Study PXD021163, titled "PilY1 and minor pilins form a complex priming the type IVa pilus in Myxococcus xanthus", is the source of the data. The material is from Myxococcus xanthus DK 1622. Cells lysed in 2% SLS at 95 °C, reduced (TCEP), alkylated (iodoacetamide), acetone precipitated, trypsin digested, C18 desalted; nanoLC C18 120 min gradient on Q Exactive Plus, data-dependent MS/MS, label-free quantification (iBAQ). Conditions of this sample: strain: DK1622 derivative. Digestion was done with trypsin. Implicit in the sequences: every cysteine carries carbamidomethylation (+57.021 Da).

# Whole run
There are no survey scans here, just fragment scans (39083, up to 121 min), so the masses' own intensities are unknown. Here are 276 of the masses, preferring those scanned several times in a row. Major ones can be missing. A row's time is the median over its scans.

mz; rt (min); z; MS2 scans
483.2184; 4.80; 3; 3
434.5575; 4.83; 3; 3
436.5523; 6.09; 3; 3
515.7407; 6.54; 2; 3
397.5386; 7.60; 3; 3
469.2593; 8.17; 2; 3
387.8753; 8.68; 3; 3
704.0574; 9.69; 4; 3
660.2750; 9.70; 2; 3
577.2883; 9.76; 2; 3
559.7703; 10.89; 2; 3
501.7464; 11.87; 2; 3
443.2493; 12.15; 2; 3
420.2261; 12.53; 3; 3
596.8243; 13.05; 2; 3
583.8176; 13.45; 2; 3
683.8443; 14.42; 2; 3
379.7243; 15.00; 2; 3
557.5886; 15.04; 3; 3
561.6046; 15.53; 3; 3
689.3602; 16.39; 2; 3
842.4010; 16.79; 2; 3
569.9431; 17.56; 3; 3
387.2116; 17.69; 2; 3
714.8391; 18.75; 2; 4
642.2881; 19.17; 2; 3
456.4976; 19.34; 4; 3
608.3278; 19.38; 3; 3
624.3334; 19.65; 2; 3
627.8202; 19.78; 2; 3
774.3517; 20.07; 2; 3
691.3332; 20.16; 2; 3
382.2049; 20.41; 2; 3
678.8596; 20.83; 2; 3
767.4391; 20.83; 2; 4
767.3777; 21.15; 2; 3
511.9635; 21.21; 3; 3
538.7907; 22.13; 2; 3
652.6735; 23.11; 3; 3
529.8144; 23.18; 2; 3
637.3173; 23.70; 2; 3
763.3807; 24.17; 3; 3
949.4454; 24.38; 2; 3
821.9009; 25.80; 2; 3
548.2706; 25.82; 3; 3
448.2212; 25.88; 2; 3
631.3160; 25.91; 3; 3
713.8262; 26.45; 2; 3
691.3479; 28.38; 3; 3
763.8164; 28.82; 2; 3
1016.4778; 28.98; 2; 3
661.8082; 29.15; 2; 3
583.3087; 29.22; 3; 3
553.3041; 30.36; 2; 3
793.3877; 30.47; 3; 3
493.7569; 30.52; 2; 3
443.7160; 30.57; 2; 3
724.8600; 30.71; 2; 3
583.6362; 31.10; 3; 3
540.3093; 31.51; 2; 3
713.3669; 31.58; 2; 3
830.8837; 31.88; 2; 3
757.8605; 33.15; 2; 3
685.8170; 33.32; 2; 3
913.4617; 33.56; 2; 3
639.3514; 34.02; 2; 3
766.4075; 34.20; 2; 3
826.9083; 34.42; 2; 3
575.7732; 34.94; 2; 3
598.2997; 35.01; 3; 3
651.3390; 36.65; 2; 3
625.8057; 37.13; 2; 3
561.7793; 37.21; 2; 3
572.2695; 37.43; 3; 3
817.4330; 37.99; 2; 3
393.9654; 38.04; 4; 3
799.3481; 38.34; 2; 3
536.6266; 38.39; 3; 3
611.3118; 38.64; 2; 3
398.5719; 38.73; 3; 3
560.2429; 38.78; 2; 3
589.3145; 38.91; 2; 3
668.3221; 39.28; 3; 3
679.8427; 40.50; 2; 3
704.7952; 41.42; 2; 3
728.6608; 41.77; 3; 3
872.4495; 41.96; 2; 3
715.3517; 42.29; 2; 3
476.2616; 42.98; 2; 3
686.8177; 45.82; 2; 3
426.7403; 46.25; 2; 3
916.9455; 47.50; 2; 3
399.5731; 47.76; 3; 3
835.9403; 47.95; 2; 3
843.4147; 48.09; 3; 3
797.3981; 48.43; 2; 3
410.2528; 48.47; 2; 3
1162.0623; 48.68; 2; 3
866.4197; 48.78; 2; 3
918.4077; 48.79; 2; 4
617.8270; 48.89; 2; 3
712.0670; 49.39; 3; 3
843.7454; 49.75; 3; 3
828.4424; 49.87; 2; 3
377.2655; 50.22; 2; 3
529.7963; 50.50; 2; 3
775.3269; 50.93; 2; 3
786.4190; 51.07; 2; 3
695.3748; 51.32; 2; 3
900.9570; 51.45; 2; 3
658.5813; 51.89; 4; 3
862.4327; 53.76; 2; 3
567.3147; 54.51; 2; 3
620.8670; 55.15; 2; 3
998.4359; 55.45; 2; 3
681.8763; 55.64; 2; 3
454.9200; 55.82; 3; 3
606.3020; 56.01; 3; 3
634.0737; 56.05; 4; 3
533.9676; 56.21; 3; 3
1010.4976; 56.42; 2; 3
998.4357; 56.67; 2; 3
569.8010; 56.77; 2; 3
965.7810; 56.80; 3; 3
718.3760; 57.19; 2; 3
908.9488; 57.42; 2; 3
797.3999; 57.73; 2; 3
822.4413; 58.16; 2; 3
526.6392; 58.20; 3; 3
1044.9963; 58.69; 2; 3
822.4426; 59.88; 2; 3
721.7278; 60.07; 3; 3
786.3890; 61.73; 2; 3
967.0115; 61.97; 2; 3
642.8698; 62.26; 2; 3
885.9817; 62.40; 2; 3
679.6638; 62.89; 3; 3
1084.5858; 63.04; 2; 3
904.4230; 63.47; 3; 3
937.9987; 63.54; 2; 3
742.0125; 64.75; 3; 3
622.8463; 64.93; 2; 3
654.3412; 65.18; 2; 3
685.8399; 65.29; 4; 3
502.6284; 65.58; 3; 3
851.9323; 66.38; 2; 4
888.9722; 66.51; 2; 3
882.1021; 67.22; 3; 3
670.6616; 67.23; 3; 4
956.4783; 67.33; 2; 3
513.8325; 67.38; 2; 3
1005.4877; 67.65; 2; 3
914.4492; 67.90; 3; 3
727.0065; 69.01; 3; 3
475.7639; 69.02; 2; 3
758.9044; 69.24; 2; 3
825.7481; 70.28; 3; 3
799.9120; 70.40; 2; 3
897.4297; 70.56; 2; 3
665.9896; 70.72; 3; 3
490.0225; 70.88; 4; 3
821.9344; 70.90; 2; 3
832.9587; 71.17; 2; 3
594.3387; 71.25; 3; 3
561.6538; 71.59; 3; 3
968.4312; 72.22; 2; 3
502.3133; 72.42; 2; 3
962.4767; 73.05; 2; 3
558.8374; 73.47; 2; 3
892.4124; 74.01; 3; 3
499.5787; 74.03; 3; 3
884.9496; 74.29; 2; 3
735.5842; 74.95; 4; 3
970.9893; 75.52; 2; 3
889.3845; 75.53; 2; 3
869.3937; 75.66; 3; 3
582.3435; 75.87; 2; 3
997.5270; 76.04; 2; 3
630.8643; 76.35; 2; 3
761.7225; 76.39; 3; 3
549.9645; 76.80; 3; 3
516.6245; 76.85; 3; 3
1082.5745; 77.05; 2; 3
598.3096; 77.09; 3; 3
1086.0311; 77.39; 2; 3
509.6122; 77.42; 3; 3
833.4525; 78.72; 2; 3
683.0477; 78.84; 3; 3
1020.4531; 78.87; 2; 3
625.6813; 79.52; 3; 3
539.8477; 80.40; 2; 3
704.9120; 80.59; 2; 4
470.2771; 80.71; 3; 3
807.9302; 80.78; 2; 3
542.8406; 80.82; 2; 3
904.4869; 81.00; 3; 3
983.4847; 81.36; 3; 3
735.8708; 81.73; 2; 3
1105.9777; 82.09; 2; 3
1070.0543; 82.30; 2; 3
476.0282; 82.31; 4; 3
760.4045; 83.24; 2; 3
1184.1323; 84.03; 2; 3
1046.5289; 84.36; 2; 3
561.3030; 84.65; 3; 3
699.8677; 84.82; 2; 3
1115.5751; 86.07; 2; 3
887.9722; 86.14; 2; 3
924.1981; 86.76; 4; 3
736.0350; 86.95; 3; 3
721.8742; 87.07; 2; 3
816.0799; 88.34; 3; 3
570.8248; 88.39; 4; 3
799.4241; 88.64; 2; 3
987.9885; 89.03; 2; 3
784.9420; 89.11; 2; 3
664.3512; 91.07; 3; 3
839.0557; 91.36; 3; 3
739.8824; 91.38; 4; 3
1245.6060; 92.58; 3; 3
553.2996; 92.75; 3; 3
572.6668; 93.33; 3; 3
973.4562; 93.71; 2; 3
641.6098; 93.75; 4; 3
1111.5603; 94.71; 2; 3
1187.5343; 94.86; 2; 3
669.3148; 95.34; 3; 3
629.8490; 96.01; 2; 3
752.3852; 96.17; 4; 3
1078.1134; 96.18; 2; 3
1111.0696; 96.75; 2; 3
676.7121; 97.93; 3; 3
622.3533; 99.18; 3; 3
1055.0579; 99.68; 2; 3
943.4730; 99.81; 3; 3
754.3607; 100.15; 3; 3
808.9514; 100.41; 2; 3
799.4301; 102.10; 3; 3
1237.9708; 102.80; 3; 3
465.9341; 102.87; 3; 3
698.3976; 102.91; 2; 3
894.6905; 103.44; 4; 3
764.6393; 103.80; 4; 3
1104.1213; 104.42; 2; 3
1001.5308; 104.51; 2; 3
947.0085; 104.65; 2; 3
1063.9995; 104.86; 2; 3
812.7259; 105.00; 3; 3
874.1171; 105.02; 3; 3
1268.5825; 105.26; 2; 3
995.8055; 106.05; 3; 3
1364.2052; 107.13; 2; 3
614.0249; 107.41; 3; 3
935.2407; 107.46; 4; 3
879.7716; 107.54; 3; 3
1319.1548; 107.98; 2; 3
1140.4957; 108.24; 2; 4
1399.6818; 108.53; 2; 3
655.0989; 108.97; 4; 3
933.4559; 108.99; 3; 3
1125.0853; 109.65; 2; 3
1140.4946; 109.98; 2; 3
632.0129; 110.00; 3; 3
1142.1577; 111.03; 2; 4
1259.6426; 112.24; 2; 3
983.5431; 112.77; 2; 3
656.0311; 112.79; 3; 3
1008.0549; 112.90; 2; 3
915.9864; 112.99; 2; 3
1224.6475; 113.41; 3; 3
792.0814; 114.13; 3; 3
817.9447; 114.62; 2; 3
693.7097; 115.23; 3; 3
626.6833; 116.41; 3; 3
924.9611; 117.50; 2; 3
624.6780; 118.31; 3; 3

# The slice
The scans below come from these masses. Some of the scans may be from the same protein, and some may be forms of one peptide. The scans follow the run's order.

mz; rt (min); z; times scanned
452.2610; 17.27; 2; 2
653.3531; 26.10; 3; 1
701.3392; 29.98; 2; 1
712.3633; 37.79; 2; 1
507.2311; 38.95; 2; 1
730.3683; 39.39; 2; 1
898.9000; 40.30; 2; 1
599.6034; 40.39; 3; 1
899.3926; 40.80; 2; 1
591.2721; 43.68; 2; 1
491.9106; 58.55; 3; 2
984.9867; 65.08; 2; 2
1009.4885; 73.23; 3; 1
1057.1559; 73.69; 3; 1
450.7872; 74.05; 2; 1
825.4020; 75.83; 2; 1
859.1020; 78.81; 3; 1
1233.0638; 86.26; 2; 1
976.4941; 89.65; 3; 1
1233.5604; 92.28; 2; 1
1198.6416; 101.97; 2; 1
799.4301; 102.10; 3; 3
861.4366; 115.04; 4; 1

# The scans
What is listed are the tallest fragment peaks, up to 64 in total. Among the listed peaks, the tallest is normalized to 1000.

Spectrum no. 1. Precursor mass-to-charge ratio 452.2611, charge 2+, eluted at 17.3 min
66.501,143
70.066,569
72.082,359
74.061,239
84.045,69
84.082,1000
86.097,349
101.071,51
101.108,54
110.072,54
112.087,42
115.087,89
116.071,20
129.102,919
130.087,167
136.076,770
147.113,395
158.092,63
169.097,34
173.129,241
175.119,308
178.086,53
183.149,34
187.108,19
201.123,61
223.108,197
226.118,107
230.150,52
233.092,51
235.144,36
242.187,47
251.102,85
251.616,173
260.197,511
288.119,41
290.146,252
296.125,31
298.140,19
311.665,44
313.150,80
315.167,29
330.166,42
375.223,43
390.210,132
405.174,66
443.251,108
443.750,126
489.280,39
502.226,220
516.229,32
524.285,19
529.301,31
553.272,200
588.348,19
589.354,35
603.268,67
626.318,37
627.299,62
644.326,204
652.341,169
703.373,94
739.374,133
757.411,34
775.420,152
Annotation: 147.113 [y1 +K]; 260.197 [y2 +L]; 375.223 [y3 +D]; 589.354 [y5 +TL]; 775.420 [y7 +GE]; 315.167 [b3 +KGE]; 529.301 [b5 +TL]; 644.326 [b6 +D]; 757.411 [b7 +L]; 129.102 [y1-18]; 130.087 [y1-17]; 242.187 [y2-18]; 169.097 [b2-17]; 298.140 [b3-17]; 626.318 [b6-18]; 627.299 [b6-17]; 101.108 [a1]; 443.251 [parent-18(2+)]; 443.750 [parent-17(2+)]; 288.119 [internal-GET]; 330.166 [internal-TLD]; 74.061 [T immonium]; 84.045 [E-18 immonium]; 84.082 [K-17 immonium]; 86.097 [L/I immonium]
Candidate: KGETLDLK
Assignment confidence: 99%
Alternatives: none
From: FHA domain/TonB domain protein (MXAN_4867, Q1D2U8)
Looks chimeric with: YSVYSQR (2+), giving 175.119 [y1]; 251.102 [b2]; 390.210 [y3]; 553.272 [y4]; 652.341 [y5]; 739.374 [y6]

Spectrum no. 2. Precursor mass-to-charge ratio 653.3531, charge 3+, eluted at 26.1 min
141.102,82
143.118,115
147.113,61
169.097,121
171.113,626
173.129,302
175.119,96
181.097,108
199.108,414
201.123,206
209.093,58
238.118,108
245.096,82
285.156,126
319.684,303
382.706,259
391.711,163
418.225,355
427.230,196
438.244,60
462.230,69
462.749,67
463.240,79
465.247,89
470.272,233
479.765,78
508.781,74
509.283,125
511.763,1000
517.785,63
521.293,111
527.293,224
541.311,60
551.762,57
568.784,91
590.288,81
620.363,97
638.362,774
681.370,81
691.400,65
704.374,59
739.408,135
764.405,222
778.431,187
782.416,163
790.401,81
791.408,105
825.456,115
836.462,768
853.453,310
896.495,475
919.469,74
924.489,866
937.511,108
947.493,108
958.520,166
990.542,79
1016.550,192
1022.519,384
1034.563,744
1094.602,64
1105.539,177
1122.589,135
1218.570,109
Annotation: -
Candidate: no reliable match

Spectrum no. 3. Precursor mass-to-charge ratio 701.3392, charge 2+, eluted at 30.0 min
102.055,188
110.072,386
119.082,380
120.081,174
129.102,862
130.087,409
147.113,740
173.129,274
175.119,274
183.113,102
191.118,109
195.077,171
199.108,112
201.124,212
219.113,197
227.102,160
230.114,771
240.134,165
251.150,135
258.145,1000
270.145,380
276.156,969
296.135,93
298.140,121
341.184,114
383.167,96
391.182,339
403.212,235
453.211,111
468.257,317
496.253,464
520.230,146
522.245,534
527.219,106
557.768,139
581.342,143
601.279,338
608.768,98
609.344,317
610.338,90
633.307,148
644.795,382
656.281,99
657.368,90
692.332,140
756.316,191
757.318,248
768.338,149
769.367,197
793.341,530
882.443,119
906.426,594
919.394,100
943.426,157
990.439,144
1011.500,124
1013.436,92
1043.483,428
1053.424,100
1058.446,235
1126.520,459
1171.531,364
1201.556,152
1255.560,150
Annotation: 147.113 [y1 +K]; 276.156 [y2 +E]; 391.182 [y3 +D]; 520.230 [y4 +E]; 633.307 [y5 +L]; 793.341 [y6 +C]; 906.426 [y7 +L]; 1043.483 [y8 +H]; 522.245 [y8(2+)]; 557.768 [y9(2+) +A]; 1201.556 [y10 +S]; 601.279 [y10(2+)]; 644.795 [y11(2+) +S]; 201.124 [b2 +LS]; 496.253 [b5 +SAH]; 769.367 [b7 +LC]; 882.443 [b8 +L]; 1011.500 [b9 +E]; 1126.520 [b10 +D]; 1255.560 [b11 +E]; 129.102 [y1-18]; 130.087 [y1-17]; 258.145 [y2-18]; 183.113 [b2-18]; 270.145 [b3-18]; 341.184 [b4-18]; 173.129 [a2]; 468.257 [a5]; 692.332 [parent-18(2+)]; 251.150 [internal-HL]; 296.135 [internal-SAH]; 383.167 [internal-SSAH]; 102.055 [E immonium]; 110.072 [H immonium]
Candidate: LSSAHLCLEDEK
Assignment confidence: 99%
Alternatives: none
From: FHA domain/TonB domain protein (MXAN_4867, Q1D2U8)

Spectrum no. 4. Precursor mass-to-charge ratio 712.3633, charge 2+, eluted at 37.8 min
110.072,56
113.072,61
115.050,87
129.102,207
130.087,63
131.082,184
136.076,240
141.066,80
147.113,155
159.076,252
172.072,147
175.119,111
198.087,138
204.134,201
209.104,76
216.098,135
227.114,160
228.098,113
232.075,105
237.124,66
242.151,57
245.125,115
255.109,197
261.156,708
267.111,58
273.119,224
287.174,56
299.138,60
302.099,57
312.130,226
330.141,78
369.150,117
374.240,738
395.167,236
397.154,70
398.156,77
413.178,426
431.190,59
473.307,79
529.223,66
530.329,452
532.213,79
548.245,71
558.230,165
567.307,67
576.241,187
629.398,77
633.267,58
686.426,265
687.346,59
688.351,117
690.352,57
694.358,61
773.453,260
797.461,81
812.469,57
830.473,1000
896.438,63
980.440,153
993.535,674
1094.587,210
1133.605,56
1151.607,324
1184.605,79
Annotation: 147.113 [y1 +K]; 204.134 [y2 +G]; 261.156 [y3 +G]; 374.240 [y4 +L]; 473.307 [y5 +V]; 530.329 [y6 +G]; 629.398 [y7 +V]; 686.426 [y8 +G]; 773.453 [y9 +S]; 830.473 [y10 +G]; 993.535 [y11 +Y]; 1094.587 [y12 +T]; 1151.607 [y13 +G]; 115.050 [b2 +GG]; 172.072 [b3 +G]; 273.119 [b4 +T]; 330.141 [b5 +G]; 431.190 [b6 +T]; 129.102 [y1-18]; 130.087 [y1-17]; 812.469 [y10-18]; 1133.605 [y13-18]; 567.307 [y13-18(2+)]; 255.109 [b4-18]; 312.130 [b5-18]; 413.178 [b6-18]; 576.241 [b7-18]; 633.267 [b8-18]; 245.125 [a4]; 131.082 [internal-GT-28]; 141.066 [internal-GT-18]; 159.076 [internal-GT]; 198.087 [internal-GGT-18]; 216.098 [internal-GGT]; 136.076 [Y immonium]
Candidate: GGGTGTYGSGVGVLGGK
Assignment confidence: 99%
Alternatives: none
From: FHA domain/TonB domain protein (MXAN_4867, Q1D2U8)

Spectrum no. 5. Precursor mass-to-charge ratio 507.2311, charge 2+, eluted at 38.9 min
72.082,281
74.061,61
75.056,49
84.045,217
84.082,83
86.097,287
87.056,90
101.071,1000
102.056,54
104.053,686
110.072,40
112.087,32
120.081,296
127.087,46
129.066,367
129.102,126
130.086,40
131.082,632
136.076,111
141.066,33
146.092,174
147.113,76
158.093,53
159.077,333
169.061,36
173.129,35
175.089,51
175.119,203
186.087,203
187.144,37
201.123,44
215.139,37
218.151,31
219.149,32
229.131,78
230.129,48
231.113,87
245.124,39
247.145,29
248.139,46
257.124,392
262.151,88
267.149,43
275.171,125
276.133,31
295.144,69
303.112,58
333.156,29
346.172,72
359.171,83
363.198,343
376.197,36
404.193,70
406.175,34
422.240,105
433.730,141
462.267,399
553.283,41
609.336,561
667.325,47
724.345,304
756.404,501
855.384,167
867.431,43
Annotation: 147.113 [y1 +K]; 218.151 [y2 +A]; 275.171 [y3 +G]; 422.240 [y4 +F]; 553.283 [y5 +M]; 667.325 [y6 +N]; 724.345 [y7 +G]; 855.384 [y8 +M]; 159.077 [b2 +SA]; 129.102 [y1-18]; 130.086 [y1-17]; 201.123 [y2-17]; 141.066 [b2-18]; 131.082 [a2]; 276.133 [internal-FGA]; 303.112 [internal-MGN]; 84.082 [K-17 immonium]; 87.056 [N immonium]; 104.053 [M immonium]; 120.081 [F immonium]
Candidate: SAMGNMFGAK
Assignment confidence: 99%
Alternatives: none
From: FHA domain/TonB domain protein (MXAN_4867, Q1D2U8)
Looks chimeric with: AGQFFVTSR (2+), giving 129.066 [b2]; 175.119 [y1]; 257.124 [b3]; 262.151 [y2]; 363.198 [y3]; 404.193 [b4]; 462.267 [y4]; 609.336 [y5]; 756.404 [y6]

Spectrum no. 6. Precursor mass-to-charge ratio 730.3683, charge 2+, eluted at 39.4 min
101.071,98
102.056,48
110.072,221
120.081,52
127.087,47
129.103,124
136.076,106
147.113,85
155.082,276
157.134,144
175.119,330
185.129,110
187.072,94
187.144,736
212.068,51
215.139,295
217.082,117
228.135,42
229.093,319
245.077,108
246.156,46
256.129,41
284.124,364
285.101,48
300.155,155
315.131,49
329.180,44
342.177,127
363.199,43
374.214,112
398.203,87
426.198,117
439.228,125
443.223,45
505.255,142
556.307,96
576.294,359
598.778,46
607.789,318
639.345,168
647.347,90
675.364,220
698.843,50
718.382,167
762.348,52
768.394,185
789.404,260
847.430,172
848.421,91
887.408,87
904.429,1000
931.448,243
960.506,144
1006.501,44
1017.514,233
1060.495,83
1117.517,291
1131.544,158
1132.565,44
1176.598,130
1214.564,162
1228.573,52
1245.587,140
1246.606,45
Annotation: -
Candidate: unidentified

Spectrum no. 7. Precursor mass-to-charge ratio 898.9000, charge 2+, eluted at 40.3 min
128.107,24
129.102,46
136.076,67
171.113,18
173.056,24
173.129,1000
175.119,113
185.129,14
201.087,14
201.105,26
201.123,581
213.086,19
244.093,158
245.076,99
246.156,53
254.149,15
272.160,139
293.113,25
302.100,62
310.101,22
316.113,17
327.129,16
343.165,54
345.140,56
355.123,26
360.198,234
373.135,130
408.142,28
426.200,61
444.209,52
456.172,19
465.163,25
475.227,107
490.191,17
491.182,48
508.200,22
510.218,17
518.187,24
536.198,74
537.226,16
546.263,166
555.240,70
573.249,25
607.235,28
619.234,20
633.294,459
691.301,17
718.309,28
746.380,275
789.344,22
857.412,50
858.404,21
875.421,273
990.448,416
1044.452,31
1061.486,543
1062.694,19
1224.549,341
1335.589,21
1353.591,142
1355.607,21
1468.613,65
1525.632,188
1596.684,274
Annotation: 175.119 [y1 +R]; 246.156 [y2 +A]; 360.198 [y3 +N]; 475.227 [y4 +D]; 546.263 [y5 +A]; 633.294 [y6 +S]; 746.380 [y7 +L]; 875.421 [y8 +E]; 990.448 [y9 +D]; 1061.486 [y10 +A]; 1224.549 [y11 +Y]; 1353.591 [y12 +E]; 1468.613 [y13 +D]; 1525.632 [y14 +G]; 1596.684 [y15 +A]; 201.123 [b2 +TV]; 272.160 [b3 +A]; 444.209 [b5 +GD]; 573.249 [b6 +E]; 857.412 [y8-18]; 1044.452 [y10-17]; 1335.589 [y12-18]; 254.149 [b3-18]; 426.200 [b5-18]; 555.240 [b6-18]; 718.309 [b7-18]; 789.344 [b8-18]; 173.129 [a2]; 171.113 [internal-VA]; 173.056 [internal-GD]; 244.093 [internal-AGD]; 245.076 [internal-DE]; 293.113 [internal-EY]; 302.100 [internal-GDE]; 316.113 [internal-ADE]; 373.135 [internal-AGDE]; 408.142 [internal-DEY]; 465.163 [internal-GDEY]; 136.076 [Y immonium]
Candidate: TVAGDEYADELSADNAR
Assignment confidence: 99%
Alternatives: none
From: FHA domain/TonB domain protein (MXAN_4867, Q1D2U8)

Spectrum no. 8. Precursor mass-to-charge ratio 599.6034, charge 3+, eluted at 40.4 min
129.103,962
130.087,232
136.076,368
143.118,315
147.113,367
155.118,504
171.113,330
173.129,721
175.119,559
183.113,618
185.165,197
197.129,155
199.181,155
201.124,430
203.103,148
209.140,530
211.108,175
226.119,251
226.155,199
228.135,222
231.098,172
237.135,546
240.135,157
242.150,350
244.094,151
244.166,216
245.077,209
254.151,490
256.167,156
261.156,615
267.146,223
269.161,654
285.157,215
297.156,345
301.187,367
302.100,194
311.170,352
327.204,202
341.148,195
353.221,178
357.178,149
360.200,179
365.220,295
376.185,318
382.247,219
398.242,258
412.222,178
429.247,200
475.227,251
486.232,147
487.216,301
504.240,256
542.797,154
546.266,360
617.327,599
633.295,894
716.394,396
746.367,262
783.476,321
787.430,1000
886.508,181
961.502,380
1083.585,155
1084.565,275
Same neutral mass as scan 7, in a different charge state and at about the same time. The peaks in common include that scan's b2, y1, y3, y4, y5 and y6.
Annotation: 175.119 [y1 +R]; 360.200 [y3 +NA]; 475.227 [y4 +D]; 546.266 [y5 +A]; 633.295 [y6 +S]; 201.124 [b2 +TV]; 487.216 [y9-17(2+)]; 183.113 [b2-18]; 254.151 [b3-18]; 311.170 [b4-18]; 173.129 [a2]; 244.166 [a3]; 228.135 [internal-VAG]; 244.094 [internal-AGD]; 302.100 [internal-GDE]; 136.076 [Y immonium]
Candidate: TVAGDEYADELSADNAR
Assignment confidence: 90%
Alternatives: none
From: FHA domain/TonB domain protein (MXAN_4867, Q1D2U8)

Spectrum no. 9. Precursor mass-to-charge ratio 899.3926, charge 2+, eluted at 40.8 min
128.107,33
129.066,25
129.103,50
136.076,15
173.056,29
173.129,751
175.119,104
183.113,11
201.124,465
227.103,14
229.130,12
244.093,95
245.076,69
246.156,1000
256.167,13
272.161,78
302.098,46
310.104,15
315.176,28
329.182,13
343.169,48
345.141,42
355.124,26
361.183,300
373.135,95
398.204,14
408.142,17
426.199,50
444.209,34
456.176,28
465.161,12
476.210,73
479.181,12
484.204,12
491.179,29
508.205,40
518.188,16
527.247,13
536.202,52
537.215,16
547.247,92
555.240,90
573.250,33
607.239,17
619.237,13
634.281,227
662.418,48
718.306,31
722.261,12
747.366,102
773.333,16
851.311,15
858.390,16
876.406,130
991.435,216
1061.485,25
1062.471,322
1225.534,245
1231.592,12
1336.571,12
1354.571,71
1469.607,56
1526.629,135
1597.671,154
Compared with scan 8, the neutral mass is about 0.98 Da heavier. The peaks in common include that scan's b2 and y1. Shifted by that mass: scan 8's y3 to 361.183, y4 to 476.210, y5 to 547.247, y6 to 634.281.
Annotation: 175.119 [y1 +R]; 246.156 [y2 +A]; 361.183 [y3 +N(+0.98)]; 476.210 [y4 +D]; 547.247 [y5 +A]; 634.281 [y6 +S]; 747.366 [y7 +L]; 876.406 [y8 +E]; 991.435 [y9 +D]; 1062.471 [y10 +A]; 1225.534 [y11 +Y]; 1354.571 [y12 +E]; 1469.607 [y13 +D]; 1526.629 [y14 +G]; 1597.671 [y15 +A]; 201.124 [b2 +TV]; 272.161 [b3 +A]; 329.182 [b4 +G]; 444.209 [b5 +D]; 573.250 [b6 +E]; 229.130 [y2-17]; 858.390 [y8-18]; 1336.571 [y12-18]; 183.113 [b2-18]; 426.199 [b5-18]; 555.240 [b6-18]; 718.306 [b7-18]; 173.129 [a2]; 129.066 [internal-AG]; 173.056 [internal-GD]; 244.093 [internal-AGD]; 245.076 [internal-DE]; 302.098 [internal-GDE]; 373.135 [internal-AGDE]; 408.142 [internal-DEY]; 465.161 [internal-GDEY]; 479.181 [internal-DEYA]; 136.076 [Y immonium]
Candidate: TVAGDEYADELSADN(+0.98)AR
Assignment confidence: 99%
Alternatives: none
From: FHA domain/TonB domain protein (MXAN_4867, Q1D2U8)

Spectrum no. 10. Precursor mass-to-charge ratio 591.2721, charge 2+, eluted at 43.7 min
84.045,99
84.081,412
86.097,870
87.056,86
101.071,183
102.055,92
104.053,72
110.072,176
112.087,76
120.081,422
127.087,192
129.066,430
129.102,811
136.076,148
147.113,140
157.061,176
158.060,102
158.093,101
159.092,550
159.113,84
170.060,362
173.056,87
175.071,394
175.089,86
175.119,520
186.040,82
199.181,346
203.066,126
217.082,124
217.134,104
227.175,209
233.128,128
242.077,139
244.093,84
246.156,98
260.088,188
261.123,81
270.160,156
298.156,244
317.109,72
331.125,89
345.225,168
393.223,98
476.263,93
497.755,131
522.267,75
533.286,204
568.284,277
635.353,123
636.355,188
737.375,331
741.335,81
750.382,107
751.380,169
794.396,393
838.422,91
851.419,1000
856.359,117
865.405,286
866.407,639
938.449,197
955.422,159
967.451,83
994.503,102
Annotation: 175.119 [y1 +R]; 345.225 [y3 +GL]; 476.263 [y4 +M]; 533.286 [y5 +G]; 737.375 [y7 +FG]; 794.396 [y8 +G]; 851.419 [y9 +G]; 938.449 [y10 +S]; 129.066 [b2 +AG]; 244.093 [b3 +N(+0.98)]; 331.125 [b4 +S]; 158.093 [y1-17]; 101.071 [a2]; 242.077 [internal-GN(+0.98)S-18]; 260.088 [internal-GN(+0.98)S]; 317.109 [internal-GN(+0.98)SG]; 86.097 [L/I immonium]; 104.053 [M immonium]; 112.087 [R-17 immonium]; 120.081 [F immonium]
Candidate: AGN(+0.98)SGGFGGMGLR
Assignment confidence: 98%
Alternatives: none
From: FHA domain/TonB domain protein (MXAN_4867, Q1D2U8)

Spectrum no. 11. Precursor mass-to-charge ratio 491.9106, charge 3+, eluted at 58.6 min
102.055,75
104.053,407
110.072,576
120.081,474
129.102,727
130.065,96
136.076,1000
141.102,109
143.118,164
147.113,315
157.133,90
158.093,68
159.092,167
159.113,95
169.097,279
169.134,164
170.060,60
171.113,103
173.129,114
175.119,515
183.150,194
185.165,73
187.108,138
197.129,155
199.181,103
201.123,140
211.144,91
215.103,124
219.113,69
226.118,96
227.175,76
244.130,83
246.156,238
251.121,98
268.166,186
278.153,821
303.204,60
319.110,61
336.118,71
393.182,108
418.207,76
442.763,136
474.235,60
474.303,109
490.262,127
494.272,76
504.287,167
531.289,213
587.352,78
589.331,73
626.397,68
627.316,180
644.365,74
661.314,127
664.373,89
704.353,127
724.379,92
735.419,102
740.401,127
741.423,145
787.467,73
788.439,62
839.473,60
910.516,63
Annotation: -
Candidate: unidentified

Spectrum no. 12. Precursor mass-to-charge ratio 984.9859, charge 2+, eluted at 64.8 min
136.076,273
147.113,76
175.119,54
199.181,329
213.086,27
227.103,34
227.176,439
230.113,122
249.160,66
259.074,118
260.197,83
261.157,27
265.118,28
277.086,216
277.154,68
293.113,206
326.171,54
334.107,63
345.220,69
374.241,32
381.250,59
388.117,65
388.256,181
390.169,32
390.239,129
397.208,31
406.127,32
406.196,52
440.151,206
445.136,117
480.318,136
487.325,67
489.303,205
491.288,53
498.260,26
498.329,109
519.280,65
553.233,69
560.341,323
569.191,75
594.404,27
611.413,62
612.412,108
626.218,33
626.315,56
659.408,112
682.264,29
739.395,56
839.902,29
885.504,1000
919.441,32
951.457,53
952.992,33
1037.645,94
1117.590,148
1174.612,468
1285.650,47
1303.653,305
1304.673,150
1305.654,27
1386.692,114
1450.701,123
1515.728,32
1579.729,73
Annotation: 147.113 [y1 +K]; 260.197 [y2 +L]; 388.256 [y4 +GA]; 489.303 [y5 +T]; 560.341 [y6 +A]; 659.408 [y7 +V]; 885.504 [y9 +PE]; 1117.590 [y11 +MT]; 1174.612 [y12 +G]; 1303.653 [y13 +E]; 1450.701 [y14 +M(+15.99)]; 1579.729 [y15 +E]; 227.176 [b2 +IL]; 390.239 [b3 +Y]; 519.280 [b4 +E]; 1285.650 [y13-18]; 1386.692 [y14-64]; 1515.728 [y15-64]; 919.441 [y17-18(2+)]; 199.181 [a2]; 491.288 [a4]; 952.992 [parent-64(2+)]; 227.103 [internal-PE]; 230.113 [internal-ATG]; 249.160 [internal-LY-28]; 259.074 [internal-EM(+15.99)-18]; 265.118 [internal-YE-28]; 277.086 [internal-EM(+15.99)]; 277.154 [internal-LY]; 293.113 [internal-YE]; 326.171 [internal-PEV]; 334.107 [internal-M(+15.99)EG]; 388.117 [internal-EM(+15.99)E-18]; 397.208 [internal-PEVA]; 406.127 [internal-EM(+15.99)E]; 406.196 [internal-LYE]; 440.151 [internal-YEM(+15.99)]; 553.233 [internal-LYEM(+15.99)]; 569.191 [internal-YEM(+15.99)E]; 136.076 [Y immonium]
Candidate: ILYEM(+15.99)EGMTPEVATGALK
Assignment confidence: 99%
Alternatives: none
From: Large ribosomal subunit protein uL16 (rplP, Q1D768)

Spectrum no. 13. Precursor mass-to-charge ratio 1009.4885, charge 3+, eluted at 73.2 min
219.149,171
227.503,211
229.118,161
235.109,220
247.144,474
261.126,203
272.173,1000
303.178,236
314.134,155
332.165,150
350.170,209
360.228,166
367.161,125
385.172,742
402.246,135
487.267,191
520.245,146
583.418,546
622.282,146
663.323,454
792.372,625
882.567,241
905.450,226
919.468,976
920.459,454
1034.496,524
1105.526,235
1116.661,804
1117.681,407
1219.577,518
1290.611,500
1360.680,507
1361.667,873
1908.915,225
Annotation: 303.178 [y3 +AGR]; 402.246 [y4 +V]; 663.323 [y6 +TC]; 332.165 [y6(2+)]; 792.372 [y7 +E]; 905.450 [y8 +L]; 1034.496 [y9 +E]; 1105.526 [y10 +A]; 1219.577 [y11 +N]; 1290.611 [y12 +A]; 1361.667 [y13 +A]; 247.144 [b2 +FV]; 360.228 [b3 +I]; 219.149 [a2]
Candidate: FVIAGN(+0.98)GSVASSSVAQSTAANAELETCVAGR picked at isotope +1
Assignment confidence: 85%
Alternatives: something else, 15%
From: FHA domain/TonB domain protein (MXAN_4867, Q1D2U8)

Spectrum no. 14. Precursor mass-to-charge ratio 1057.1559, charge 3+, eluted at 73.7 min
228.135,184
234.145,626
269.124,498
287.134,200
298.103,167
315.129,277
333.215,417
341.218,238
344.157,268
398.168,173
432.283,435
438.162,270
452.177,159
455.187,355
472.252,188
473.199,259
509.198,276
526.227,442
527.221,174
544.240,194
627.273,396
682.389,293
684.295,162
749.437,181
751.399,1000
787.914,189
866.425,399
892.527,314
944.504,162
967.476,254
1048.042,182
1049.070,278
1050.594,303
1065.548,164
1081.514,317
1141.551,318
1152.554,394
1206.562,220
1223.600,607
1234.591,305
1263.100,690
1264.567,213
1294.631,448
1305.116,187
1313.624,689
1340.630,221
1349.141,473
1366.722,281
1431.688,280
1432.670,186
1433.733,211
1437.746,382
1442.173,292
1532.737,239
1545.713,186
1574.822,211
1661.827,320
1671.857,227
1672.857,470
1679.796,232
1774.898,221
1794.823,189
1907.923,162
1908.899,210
Annotation: 234.145 [y2 +SK]; 333.215 [y3 +V]; 432.283 [y4 +V]; 751.399 [y7 +GFD]; 866.425 [y8 +N(+0.98)]; 967.476 [y9 +T]; 1081.514 [y10 +N]; 1152.554 [y11 +A]; 1223.600 [y12 +A]; 1294.631 [y13 +A]; 1431.688 [y14 +H]; 1532.737 [y15 +T]; 1679.796 [y16 +F]; 1794.823 [y17 +D]; 1907.923 [y18 +L]; 1141.551 [y22(2+)]; 1234.591 [y24(2+) +GE]; 1263.100 [y25(2+) +G]; 1313.624 [y26(2+) +T]; 1349.141 [y27(2+) +A]; 1442.173 [y29(2+) +GE]; 287.134 [b3 +GTQ]; 344.157 [b4 +G]; 473.199 [b5 +E]; 544.240 [b6 +A]; 1206.562 [y12-17]; 1305.116 [y26-17(2+)]; 1340.630 [y27-17(2+)]; 269.124 [b3-18]; 455.187 [b5-18]; 526.227 [b6-18]; 627.273 [b7-18]; 684.295 [b8-18]; 315.129 [internal-QGE]
Candidate: GTQGEATGGESSTVLDFTHAAANTN(+0.98)GFDVVSK
Assignment confidence: 99%
Alternatives: none
From: Right handed beta helix domain-containing protein (MXAN_7112, Q1CWJ8)

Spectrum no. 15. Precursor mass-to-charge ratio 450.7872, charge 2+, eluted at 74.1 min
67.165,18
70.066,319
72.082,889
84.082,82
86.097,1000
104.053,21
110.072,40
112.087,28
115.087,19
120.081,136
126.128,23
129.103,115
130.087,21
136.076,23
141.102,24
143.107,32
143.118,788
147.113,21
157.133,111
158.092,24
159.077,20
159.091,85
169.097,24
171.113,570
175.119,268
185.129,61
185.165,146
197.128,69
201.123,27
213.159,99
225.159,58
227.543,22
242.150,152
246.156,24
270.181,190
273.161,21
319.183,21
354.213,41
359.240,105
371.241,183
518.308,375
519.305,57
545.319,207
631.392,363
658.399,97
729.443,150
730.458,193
Annotation: 175.119 [y1 +R]; 371.241 [y3 +PV]; 518.308 [y4 +F]; 631.392 [y5 +L]; 730.458 [y6 +V]; 171.113 [b2 +GL]; 270.181 [b3 +V]; 158.092 [y1-17]; 354.213 [y3-17]; 143.118 [a2]; 185.165 [internal-LV-28]; 197.128 [internal-PV]; 213.159 [internal-LV]; 70.066 [P immonium]; 72.082 [V immonium]; 86.097 [L/I immonium]; 112.087 [R-17 immonium]; 120.081 [F immonium]
Candidate: GLVLFPVR
Assignment confidence: 99%
Alternatives: none
From: Uncharacterized protein (MXAN_3120, Q1D7Q0)
Looks chimeric with: GLALWLAR (2+), giving 242.150 [b3]; 246.156 [y2]; 359.240 [y3]; 545.319 [y4]; 658.399 [y5]; 729.443 [y6]

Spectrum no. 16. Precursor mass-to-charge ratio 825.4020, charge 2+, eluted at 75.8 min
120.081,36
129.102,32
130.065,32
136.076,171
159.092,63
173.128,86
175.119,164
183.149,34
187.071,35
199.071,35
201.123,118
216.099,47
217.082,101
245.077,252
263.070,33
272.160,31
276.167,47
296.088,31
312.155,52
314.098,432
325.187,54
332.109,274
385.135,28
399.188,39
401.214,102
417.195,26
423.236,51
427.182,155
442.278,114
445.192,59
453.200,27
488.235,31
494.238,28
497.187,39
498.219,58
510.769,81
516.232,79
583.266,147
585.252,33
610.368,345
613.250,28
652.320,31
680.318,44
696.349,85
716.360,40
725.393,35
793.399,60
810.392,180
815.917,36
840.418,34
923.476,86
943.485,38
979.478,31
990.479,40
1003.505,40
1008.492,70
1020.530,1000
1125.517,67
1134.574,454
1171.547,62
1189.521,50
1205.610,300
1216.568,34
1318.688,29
Annotation: 175.119 [y1 +R]; 276.167 [y2 +T]; 423.236 [y3 +F]; 583.266 [y4 +C]; 696.349 [y5 +I]; 810.392 [y6 +N]; 923.476 [y7 +I]; 1020.530 [y8 +P]; 510.769 [y8(2+)]; 1134.574 [y9 +N]; 1205.610 [y10 +A]; 1318.688 [y11 +L]; 245.077 [b2 +DE]; 332.109 [b3 +S]; 445.192 [b4 +L]; 516.232 [b5 +A]; 840.418 [b8 +NPI]; 1003.505 [y8-17]; 314.098 [b3-18]; 427.182 [b4-18]; 498.219 [b5-18]; 613.250 [b6-17]; 217.082 [a2]; 417.195 [a4]; 488.235 [a5]; 173.128 [internal-SL-28]; 201.123 [internal-SL]; 272.160 [internal-SLA]; 325.187 [internal-NPI]; 120.081 [F immonium]
Candidate: DESLANPINICFTR
Assignment confidence: 99%
Alternatives: none
From: Right handed beta helix domain-containing protein (MXAN_7112, Q1CWJ8)

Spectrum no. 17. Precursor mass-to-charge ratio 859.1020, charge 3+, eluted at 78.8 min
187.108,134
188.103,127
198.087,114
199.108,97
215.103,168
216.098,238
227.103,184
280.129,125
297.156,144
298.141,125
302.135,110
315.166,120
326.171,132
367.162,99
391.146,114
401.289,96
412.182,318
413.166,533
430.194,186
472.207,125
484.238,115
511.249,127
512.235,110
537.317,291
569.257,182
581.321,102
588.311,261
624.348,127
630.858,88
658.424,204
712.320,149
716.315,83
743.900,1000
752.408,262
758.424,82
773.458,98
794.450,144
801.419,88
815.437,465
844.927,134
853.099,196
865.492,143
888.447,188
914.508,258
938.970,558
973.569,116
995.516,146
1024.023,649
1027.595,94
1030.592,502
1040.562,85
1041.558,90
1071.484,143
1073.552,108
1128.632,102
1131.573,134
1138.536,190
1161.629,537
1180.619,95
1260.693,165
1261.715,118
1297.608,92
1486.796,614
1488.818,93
Annotation: 401.289 [y3 +LIR]; 658.424 [y5 +KE]; 773.458 [y6 +D]; 973.569 [y8 +SL]; 1030.592 [y9 +G]; 1161.629 [y10 +M]; 581.321 [y10(2+)]; 1260.693 [y11 +V]; 630.858 [y11(2+)]; 1486.796 [y13 +PE]; 743.900 [y13(2+)]; 801.419 [y14(2+) +D]; 844.927 [y15(2+) +S]; 888.447 [y16(2+) +S]; 938.970 [y17(2+) +T]; 995.516 [y18(2+) +I]; 1024.023 [y19(2+) +G]; 1073.552 [y20(2+) +V]; 1180.619 [y22(2+) +VD]; 216.098 [b2 +QS]; 315.166 [b3 +V]; 430.194 [b4 +D]; 198.087 [b2-18]; 297.156 [b3-18]; 298.141 [b3-17]; 412.182 [b4-18]; 413.166 [b4-17]; 511.249 [b5-18]; 512.235 [b5-17]; 569.257 [b6-17]; 1071.484 [b11-18]; 1297.608 [b13-18]; 188.103 [a2]; 853.099 [parent-18(3+)]; 187.108 [internal-SV]; 199.108 [internal-PE-28]; 215.103 [internal-VD]; 227.103 [internal-PE]; 302.135 [internal-SVD]; 326.171 [internal-PEV]; 391.146 [internal-TSSD]
Candidate: QSVDVGITSSDPEVMGSLDKELIR
Assignment confidence: 99%
Alternatives: none
From: FHA domain/TonB domain protein (MXAN_4867, Q1D2U8)
Looks chimeric with: VLTEFTLVGAVPTQSR (2+), giving 588.311 [y5]; 815.437 [y8]; 914.508 [y9]; 1027.595 [y10]; 1128.632 [y11]

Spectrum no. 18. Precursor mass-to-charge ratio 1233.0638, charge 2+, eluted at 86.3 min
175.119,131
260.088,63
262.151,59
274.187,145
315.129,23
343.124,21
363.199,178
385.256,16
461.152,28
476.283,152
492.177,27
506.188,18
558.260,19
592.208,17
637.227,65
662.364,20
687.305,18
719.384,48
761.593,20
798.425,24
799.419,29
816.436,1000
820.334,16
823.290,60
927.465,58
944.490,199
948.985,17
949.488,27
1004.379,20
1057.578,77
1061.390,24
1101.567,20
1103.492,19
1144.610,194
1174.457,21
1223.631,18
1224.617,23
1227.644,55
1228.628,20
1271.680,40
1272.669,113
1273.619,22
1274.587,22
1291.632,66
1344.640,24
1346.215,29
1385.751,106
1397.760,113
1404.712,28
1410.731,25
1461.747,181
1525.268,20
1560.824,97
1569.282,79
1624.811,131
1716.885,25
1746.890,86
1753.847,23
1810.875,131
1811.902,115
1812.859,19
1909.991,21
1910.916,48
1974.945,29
Annotation: 175.119 [y1 +R]; 262.151 [y2 +S]; 363.199 [y3 +T]; 476.283 [y4 +I]; 662.364 [y5 +W]; 719.384 [y6 +G]; 816.436 [y7 +P]; 944.490 [y8 +Q]; 1057.578 [y9 +L]; 1144.610 [y10 +S]; 1291.632 [y11 +M(+15.99)]; 1404.712 [y12 +L]; 1461.747 [y13 +G]; 1624.811 [y14 +Y]; 1753.847 [y15 +E]; 1810.875 [y16 +G]; 260.088 [b3 +GSD]; 492.177 [b5 +MT]; 1004.379 [b9]; 1061.390 [b10 +G]; 1174.457 [b11 +L]; 798.425 [y7-18]; 799.419 [y7-17]; 927.465 [y8-17]; 1227.644 [y11-64]; 1273.619 [y11-18]; 1397.760 [y13-64]; 1560.824 [y14-64]; 1746.890 [y16-64]; 637.227 [b6-18]; 823.290 [b8-18]
Candidate: GSDMTYGEYGLM(+15.99)SLQPGWITSR
Assignment confidence: 99%
Alternatives: none
From: Large ribosomal subunit protein uL16 (rplP, Q1D768)

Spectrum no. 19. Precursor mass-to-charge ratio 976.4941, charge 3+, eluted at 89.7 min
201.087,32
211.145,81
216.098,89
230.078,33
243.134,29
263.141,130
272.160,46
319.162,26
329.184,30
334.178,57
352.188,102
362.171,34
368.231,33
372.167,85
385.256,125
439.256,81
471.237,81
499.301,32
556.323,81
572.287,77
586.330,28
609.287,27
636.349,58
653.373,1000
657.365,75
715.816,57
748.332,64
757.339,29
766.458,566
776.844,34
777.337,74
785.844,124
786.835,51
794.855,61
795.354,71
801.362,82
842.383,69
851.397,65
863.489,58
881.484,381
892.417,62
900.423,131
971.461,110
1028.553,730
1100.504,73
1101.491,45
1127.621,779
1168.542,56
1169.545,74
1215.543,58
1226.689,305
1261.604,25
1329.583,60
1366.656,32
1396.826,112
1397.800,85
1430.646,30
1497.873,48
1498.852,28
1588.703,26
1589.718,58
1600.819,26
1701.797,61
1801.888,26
Annotation: 385.256 [y3 +PIR]; 499.301 [y4 +N]; 556.323 [y5 +G]; 653.373 [y6 +P]; 766.458 [y7 +L]; 881.484 [y8 +D]; 1028.553 [y9 +F]; 1127.621 [y10 +V]; 1226.689 [y11 +V]; 372.167 [b3 +YAH]; 471.237 [b4 +V]; 572.287 [b5 +T]; 801.362 [b7 +NN(+0.98)]; 900.423 [b8 +V]; 971.461 [b9 +A]; 1100.504 [b10 +E]; 1215.543 [b11 +D]; 1329.583 [b12 +N]; 1430.646 [b13 +T]; 715.816 [b13(2+)]; 1588.703 [b15 +TG]; 794.855 [b15(2+)]; 1701.797 [b16 +L]; 851.397 [b16(2+)]; 368.231 [y3-17]; 636.349 [y6-17]; 863.489 [y8-18]; 757.339 [b14-18(2+)]; 785.844 [b15-18(2+)]; 842.383 [b16-18(2+)]; 892.417 [b17-17(2+)]; 201.087 [internal-AE]; 211.145 [internal-LP]; 216.098 [internal-TN]; 230.078 [internal-NN(+0.98)]; 272.160 [internal-TGL]; 362.171 [internal-VFD]; 795.354 [b15(2+) M+1]
Candidate: YAHVTNN(+0.98)VAEDNTTGLVVFDLPGNPIR
Assignment confidence: 55%
Alternatives: YAHVTN(+0.98)NVAEDNTTGLVVFDLPGNPIR, 45%
From: Right handed beta helix domain-containing protein (MXAN_7112, Q1CWJ8)

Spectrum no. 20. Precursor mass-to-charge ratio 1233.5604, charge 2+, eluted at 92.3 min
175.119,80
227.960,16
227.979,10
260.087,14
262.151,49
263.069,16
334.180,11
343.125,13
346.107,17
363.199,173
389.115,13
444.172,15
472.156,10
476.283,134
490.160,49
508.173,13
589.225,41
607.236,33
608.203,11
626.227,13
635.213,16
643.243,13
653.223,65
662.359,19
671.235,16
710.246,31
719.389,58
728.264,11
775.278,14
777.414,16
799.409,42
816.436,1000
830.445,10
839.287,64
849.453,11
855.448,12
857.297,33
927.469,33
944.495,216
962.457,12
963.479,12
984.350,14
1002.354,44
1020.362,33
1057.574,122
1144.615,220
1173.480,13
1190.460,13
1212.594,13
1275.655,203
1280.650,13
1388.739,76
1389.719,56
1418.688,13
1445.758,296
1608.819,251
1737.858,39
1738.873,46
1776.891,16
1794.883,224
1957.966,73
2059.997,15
Annotation: 175.119 [y1 +R]; 262.151 [y2 +S]; 363.199 [y3 +T]; 476.283 [y4 +I]; 662.359 [y5 +W]; 719.389 [y6 +G]; 816.436 [y7 +P]; 944.495 [y8 +Q]; 1057.574 [y9 +L]; 1144.615 [y10 +S]; 1275.655 [y11 +M]; 1388.739 [y12 +L]; 1445.758 [y13 +G]; 1608.819 [y14 +Y]; 1737.858 [y15 +E]; 1794.883 [y16 +G]; 1957.966 [y17 +Y]; 260.087 [b3 +GSD]; 508.173 [b5 +M(+15.99)T]; 671.235 [b6 +Y]; 728.264 [b7 +G]; 857.297 [b8 +E]; 1020.362 [b9 +Y]; 1190.460 [b11 +GL]; 799.409 [y7-17]; 927.469 [y8-17]; 1776.891 [y16-18]; 343.125 [b4-64]; 389.115 [b4-18]; 444.172 [b5-64]; 490.160 [b5-18]; 607.236 [b6-64]; 653.223 [b6-18]; 710.246 [b7-18]; 839.287 [b8-18]; 1002.354 [b9-18]; 643.243 [a6]; 263.069 [internal-DM(+15.99)]; 1738.873 [y15 M+1]
Candidate: GSDM(+15.99)TYGEYGLMSLQPGWITSR picked at isotope +1
Assignment confidence: 99%
Alternatives: none
From: Large ribosomal subunit protein uL16 (rplP, Q1D768)

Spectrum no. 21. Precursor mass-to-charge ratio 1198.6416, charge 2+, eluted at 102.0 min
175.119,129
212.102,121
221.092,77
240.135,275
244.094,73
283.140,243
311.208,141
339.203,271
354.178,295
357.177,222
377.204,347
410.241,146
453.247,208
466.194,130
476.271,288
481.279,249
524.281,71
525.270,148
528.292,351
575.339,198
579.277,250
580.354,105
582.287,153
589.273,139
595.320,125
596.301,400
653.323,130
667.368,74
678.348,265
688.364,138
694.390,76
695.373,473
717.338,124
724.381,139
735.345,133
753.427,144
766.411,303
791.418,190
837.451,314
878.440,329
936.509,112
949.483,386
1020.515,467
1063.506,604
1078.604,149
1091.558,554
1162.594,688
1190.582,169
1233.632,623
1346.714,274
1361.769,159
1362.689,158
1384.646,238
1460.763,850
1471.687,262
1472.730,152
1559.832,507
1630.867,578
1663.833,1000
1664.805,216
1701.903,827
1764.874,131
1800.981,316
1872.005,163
Annotation: 377.204 [y3 +TEK]; 476.271 [y4 +V]; 575.339 [y5 +V]; 791.418 [y7 +SE]; 878.440 [y8 +S]; 949.483 [y9 +A]; 1020.515 [y10 +A]; 1091.558 [y11 +A]; 1162.594 [y12 +A]; 1233.632 [y13 +A]; 1346.714 [y14 +L]; 1460.763 [y15 +N]; 1559.832 [y16 +V]; 1630.867 [y17 +A]; 1701.903 [y18 +A]; 1800.981 [y19 +V]; 1872.005 [y20 +A]; 357.177 [b3 +LEN]; 525.270 [b5 +PA]; 596.301 [b6 +A]; 695.373 [b7 +V]; 766.411 [b8 +A]; 837.451 [b9 +A]; 936.509 [b10 +V]; 579.277 [b6-17]; 678.348 [b7-17]; 212.102 [internal-NP]; 240.135 [internal-PAA]; 244.094 [internal-EN]; 283.140 [internal-NPA]; 339.203 [internal-PAAV]; 354.178 [internal-NPAA]; 410.241 [internal-PAAVA]; 481.279 [internal-PAAVAA]
Candidate: LENPAAVAAVNLAAAAASSEVVTEK
Assignment confidence: 99%
Alternatives: none
From: FHA domain/TonB domain protein (MXAN_4867, Q1D2U8)
Looks chimeric with: QGFGPFTPGFTVVPYDDVEAVR (2+), giving 175.119 [y1]; 688.364 [y6]; 735.345 [b7]; 1063.506 [y9]; 1362.689 [y12]; 1663.833 [y15]; 1764.874 [y16]

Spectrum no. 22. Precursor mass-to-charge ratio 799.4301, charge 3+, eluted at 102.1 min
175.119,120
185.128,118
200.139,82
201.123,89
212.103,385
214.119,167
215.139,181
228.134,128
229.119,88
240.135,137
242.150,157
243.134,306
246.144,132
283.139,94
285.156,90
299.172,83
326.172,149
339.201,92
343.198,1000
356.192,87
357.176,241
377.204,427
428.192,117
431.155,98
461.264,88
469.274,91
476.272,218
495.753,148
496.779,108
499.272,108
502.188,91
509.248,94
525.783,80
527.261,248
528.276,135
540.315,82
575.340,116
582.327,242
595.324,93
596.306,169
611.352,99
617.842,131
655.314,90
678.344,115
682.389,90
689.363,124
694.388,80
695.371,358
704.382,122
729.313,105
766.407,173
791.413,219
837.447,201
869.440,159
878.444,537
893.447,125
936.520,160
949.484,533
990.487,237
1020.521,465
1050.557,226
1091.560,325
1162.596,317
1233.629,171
The same neutral mass as scan 21, at another charge and at about the same time. Shared peaks include scan 21's y5, y7, y8, y9, y10, y11, y12 and y13.
Annotation: 377.204 [y3 +TEK]; 476.272 [y4 +V]; 575.340 [y5 +V]; 704.382 [y6 +E]; 791.413 [y7 +S]; 878.444 [y8 +S]; 949.484 [y9 +A]; 1020.521 [y10 +A]; 1091.560 [y11 +A]; 1162.596 [y12 +A]; 1233.629 [y13 +A]; 243.134 [b2 +LE]; 357.176 [b3 +N]; 596.306 [b6 +PAA]; 695.371 [b7 +V]; 766.407 [b8 +A]; 837.447 [b9 +A]; 936.520 [b10 +V]; 1050.557 [b11 +N]; 678.344 [b7-17]; 215.139 [a2]; 185.128 [internal-LA]; 200.139 [internal-NL-28]; 201.123 [internal-VT]; 212.103 [internal-NP]; 214.119 [internal-VN]; 228.134 [internal-NL]; 229.119 [internal-EV]; 240.135 [internal-PAA]; 242.150 [internal-AAV]; 283.139 [internal-NPA]; 285.156 [internal-AVN]; 299.172 [internal-NLA]; 339.201 [internal-PAAV]; 356.192 [internal-AAVN]
Candidate: LENPAAVAAVNLAAAAASSEVVTEK
Assignment confidence: 99%
Alternatives: none
From: FHA domain/TonB domain protein (MXAN_4867, Q1D2U8)

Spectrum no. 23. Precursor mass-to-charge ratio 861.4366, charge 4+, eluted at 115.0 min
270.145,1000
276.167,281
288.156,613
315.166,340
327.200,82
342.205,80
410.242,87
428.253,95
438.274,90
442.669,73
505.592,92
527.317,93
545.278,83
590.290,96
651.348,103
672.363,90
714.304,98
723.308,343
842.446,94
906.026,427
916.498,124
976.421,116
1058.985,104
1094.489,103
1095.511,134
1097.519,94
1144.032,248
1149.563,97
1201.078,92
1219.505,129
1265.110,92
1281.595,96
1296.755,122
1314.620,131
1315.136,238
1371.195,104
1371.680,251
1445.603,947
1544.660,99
Annotation: 976.421 [y8]; 1219.505 [y10 +NE]; 1445.603 [y12 +PE]; 723.308 [y12(2+)]; 1544.660 [y13 +V]; 1058.985 [y19(2+)]; 1094.489 [y20(2+) +A]; 1144.032 [y21(2+) +V]; 1265.110 [y23(2+) +EL]; 1314.620 [y24(2+) +V]; 1371.195 [y25(2+) +L]; 288.156 [b3 +SSL]; 714.304 [y12-18(2+)]; 270.145 [b3-18]; 315.166 [internal-VSQ]; 342.205 [internal-LVE]; 428.253 [internal-LVSQ]
Candidate: SSLVSQVLVELVAGHLGHAVPENEDEGEELER picked at isotope +1
Assignment confidence: 90%
Alternatives: none
From: UvrABC system protein A (uvrA, Q1D6S4)

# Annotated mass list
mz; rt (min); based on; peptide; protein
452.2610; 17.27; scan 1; KGETLDLK; FHA domain/TonB domain protein (Q1D2U8)
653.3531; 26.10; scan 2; unlabelled; -
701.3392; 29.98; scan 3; LSSAHLCLEDEK; FHA domain/TonB domain protein (Q1D2U8)
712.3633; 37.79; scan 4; GGGTGTYGSGVGVLGGK; FHA domain/TonB domain protein (Q1D2U8)
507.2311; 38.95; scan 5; SAMGNMFGAK; FHA domain/TonB domain protein (Q1D2U8)
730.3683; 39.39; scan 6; unlabelled; -
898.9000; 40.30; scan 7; TVAGDEYADELSADNAR; FHA domain/TonB domain protein (Q1D2U8)
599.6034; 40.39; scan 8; TVAGDEYADELSADNAR; FHA domain/TonB domain protein (Q1D2U8)
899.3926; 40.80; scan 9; TVAGDEYADELSADN(+0.98)AR; FHA domain/TonB domain protein (Q1D2U8)
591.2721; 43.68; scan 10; AGN(+0.98)SGGFGGMGLR; FHA domain/TonB domain protein (Q1D2U8)
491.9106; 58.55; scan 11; unlabelled; -
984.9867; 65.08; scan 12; ILYEM(+15.99)EGMTPEVATGALK; rplP
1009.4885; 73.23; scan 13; FVIAGN(+0.98)GSVASSSVAQSTAANAELETCVAGR picked at isotope +1; FHA domain/TonB domain protein (Q1D2U8)
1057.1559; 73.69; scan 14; GTQGEATGGESSTVLDFTHAAANTN(+0.98)GFDVVSK; Right handed beta helix domain-containing protein (Q1CWJ8)
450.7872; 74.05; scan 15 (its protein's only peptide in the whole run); GLVLFPVR; Uncharacterized protein (Q1D7Q0) (rests on one peptide)
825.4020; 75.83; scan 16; DESLANPINICFTR; Right handed beta helix domain-containing protein (Q1CWJ8)
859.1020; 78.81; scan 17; QSVDVGITSSDPEVMGSLDKELIR; FHA domain/TonB domain protein (Q1D2U8)
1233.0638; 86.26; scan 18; GSDMTYGEYGLM(+15.99)SLQPGWITSR; rplP
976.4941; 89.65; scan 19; YAHVTNN(+0.98)VAEDNTTGLVVFDLPGNPIR (site uncertain); Right handed beta helix domain-containing protein (Q1CWJ8)
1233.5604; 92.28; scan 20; GSDM(+15.99)TYGEYGLMSLQPGWITSR picked at isotope +1; rplP
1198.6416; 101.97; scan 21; LENPAAVAAVNLAAAAASSEVVTEK; FHA domain/TonB domain protein (Q1D2U8)
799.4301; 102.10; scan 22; LENPAAVAAVNLAAAAASSEVVTEK; FHA domain/TonB domain protein (Q1D2U8)
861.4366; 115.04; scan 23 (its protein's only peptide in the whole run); SSLVSQVLVELVAGHLGHAVPENEDEGEELER picked at isotope +1; uvrA (rests on one peptide)

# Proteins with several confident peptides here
- Scans 1, 3, 4, 5, 7, 8, 9, 10, 13, 17, 21 and 22: 9 peptides of FHA domain/TonB domain protein (MXAN_4867, Q1D2U8). These scans cover residues 31-42, 96-120, 265-272, 351-367, 464-486, 510-550 and 582-612 of its 640 residues.
- Scans 12, 18 and 20: 2 peptides of Large ribosomal subunit protein uL16 (rplP, Q1D768). These scans cover residues 24-45 and 102-119 of its 139 residues.
- Scans 14, 16 and 19: 3 peptides of Right handed beta helix domain-containing protein (MXAN_7112, Q1CWJ8). These scans cover residues 150-181, 280-306 and 455-468 of its 529 residues.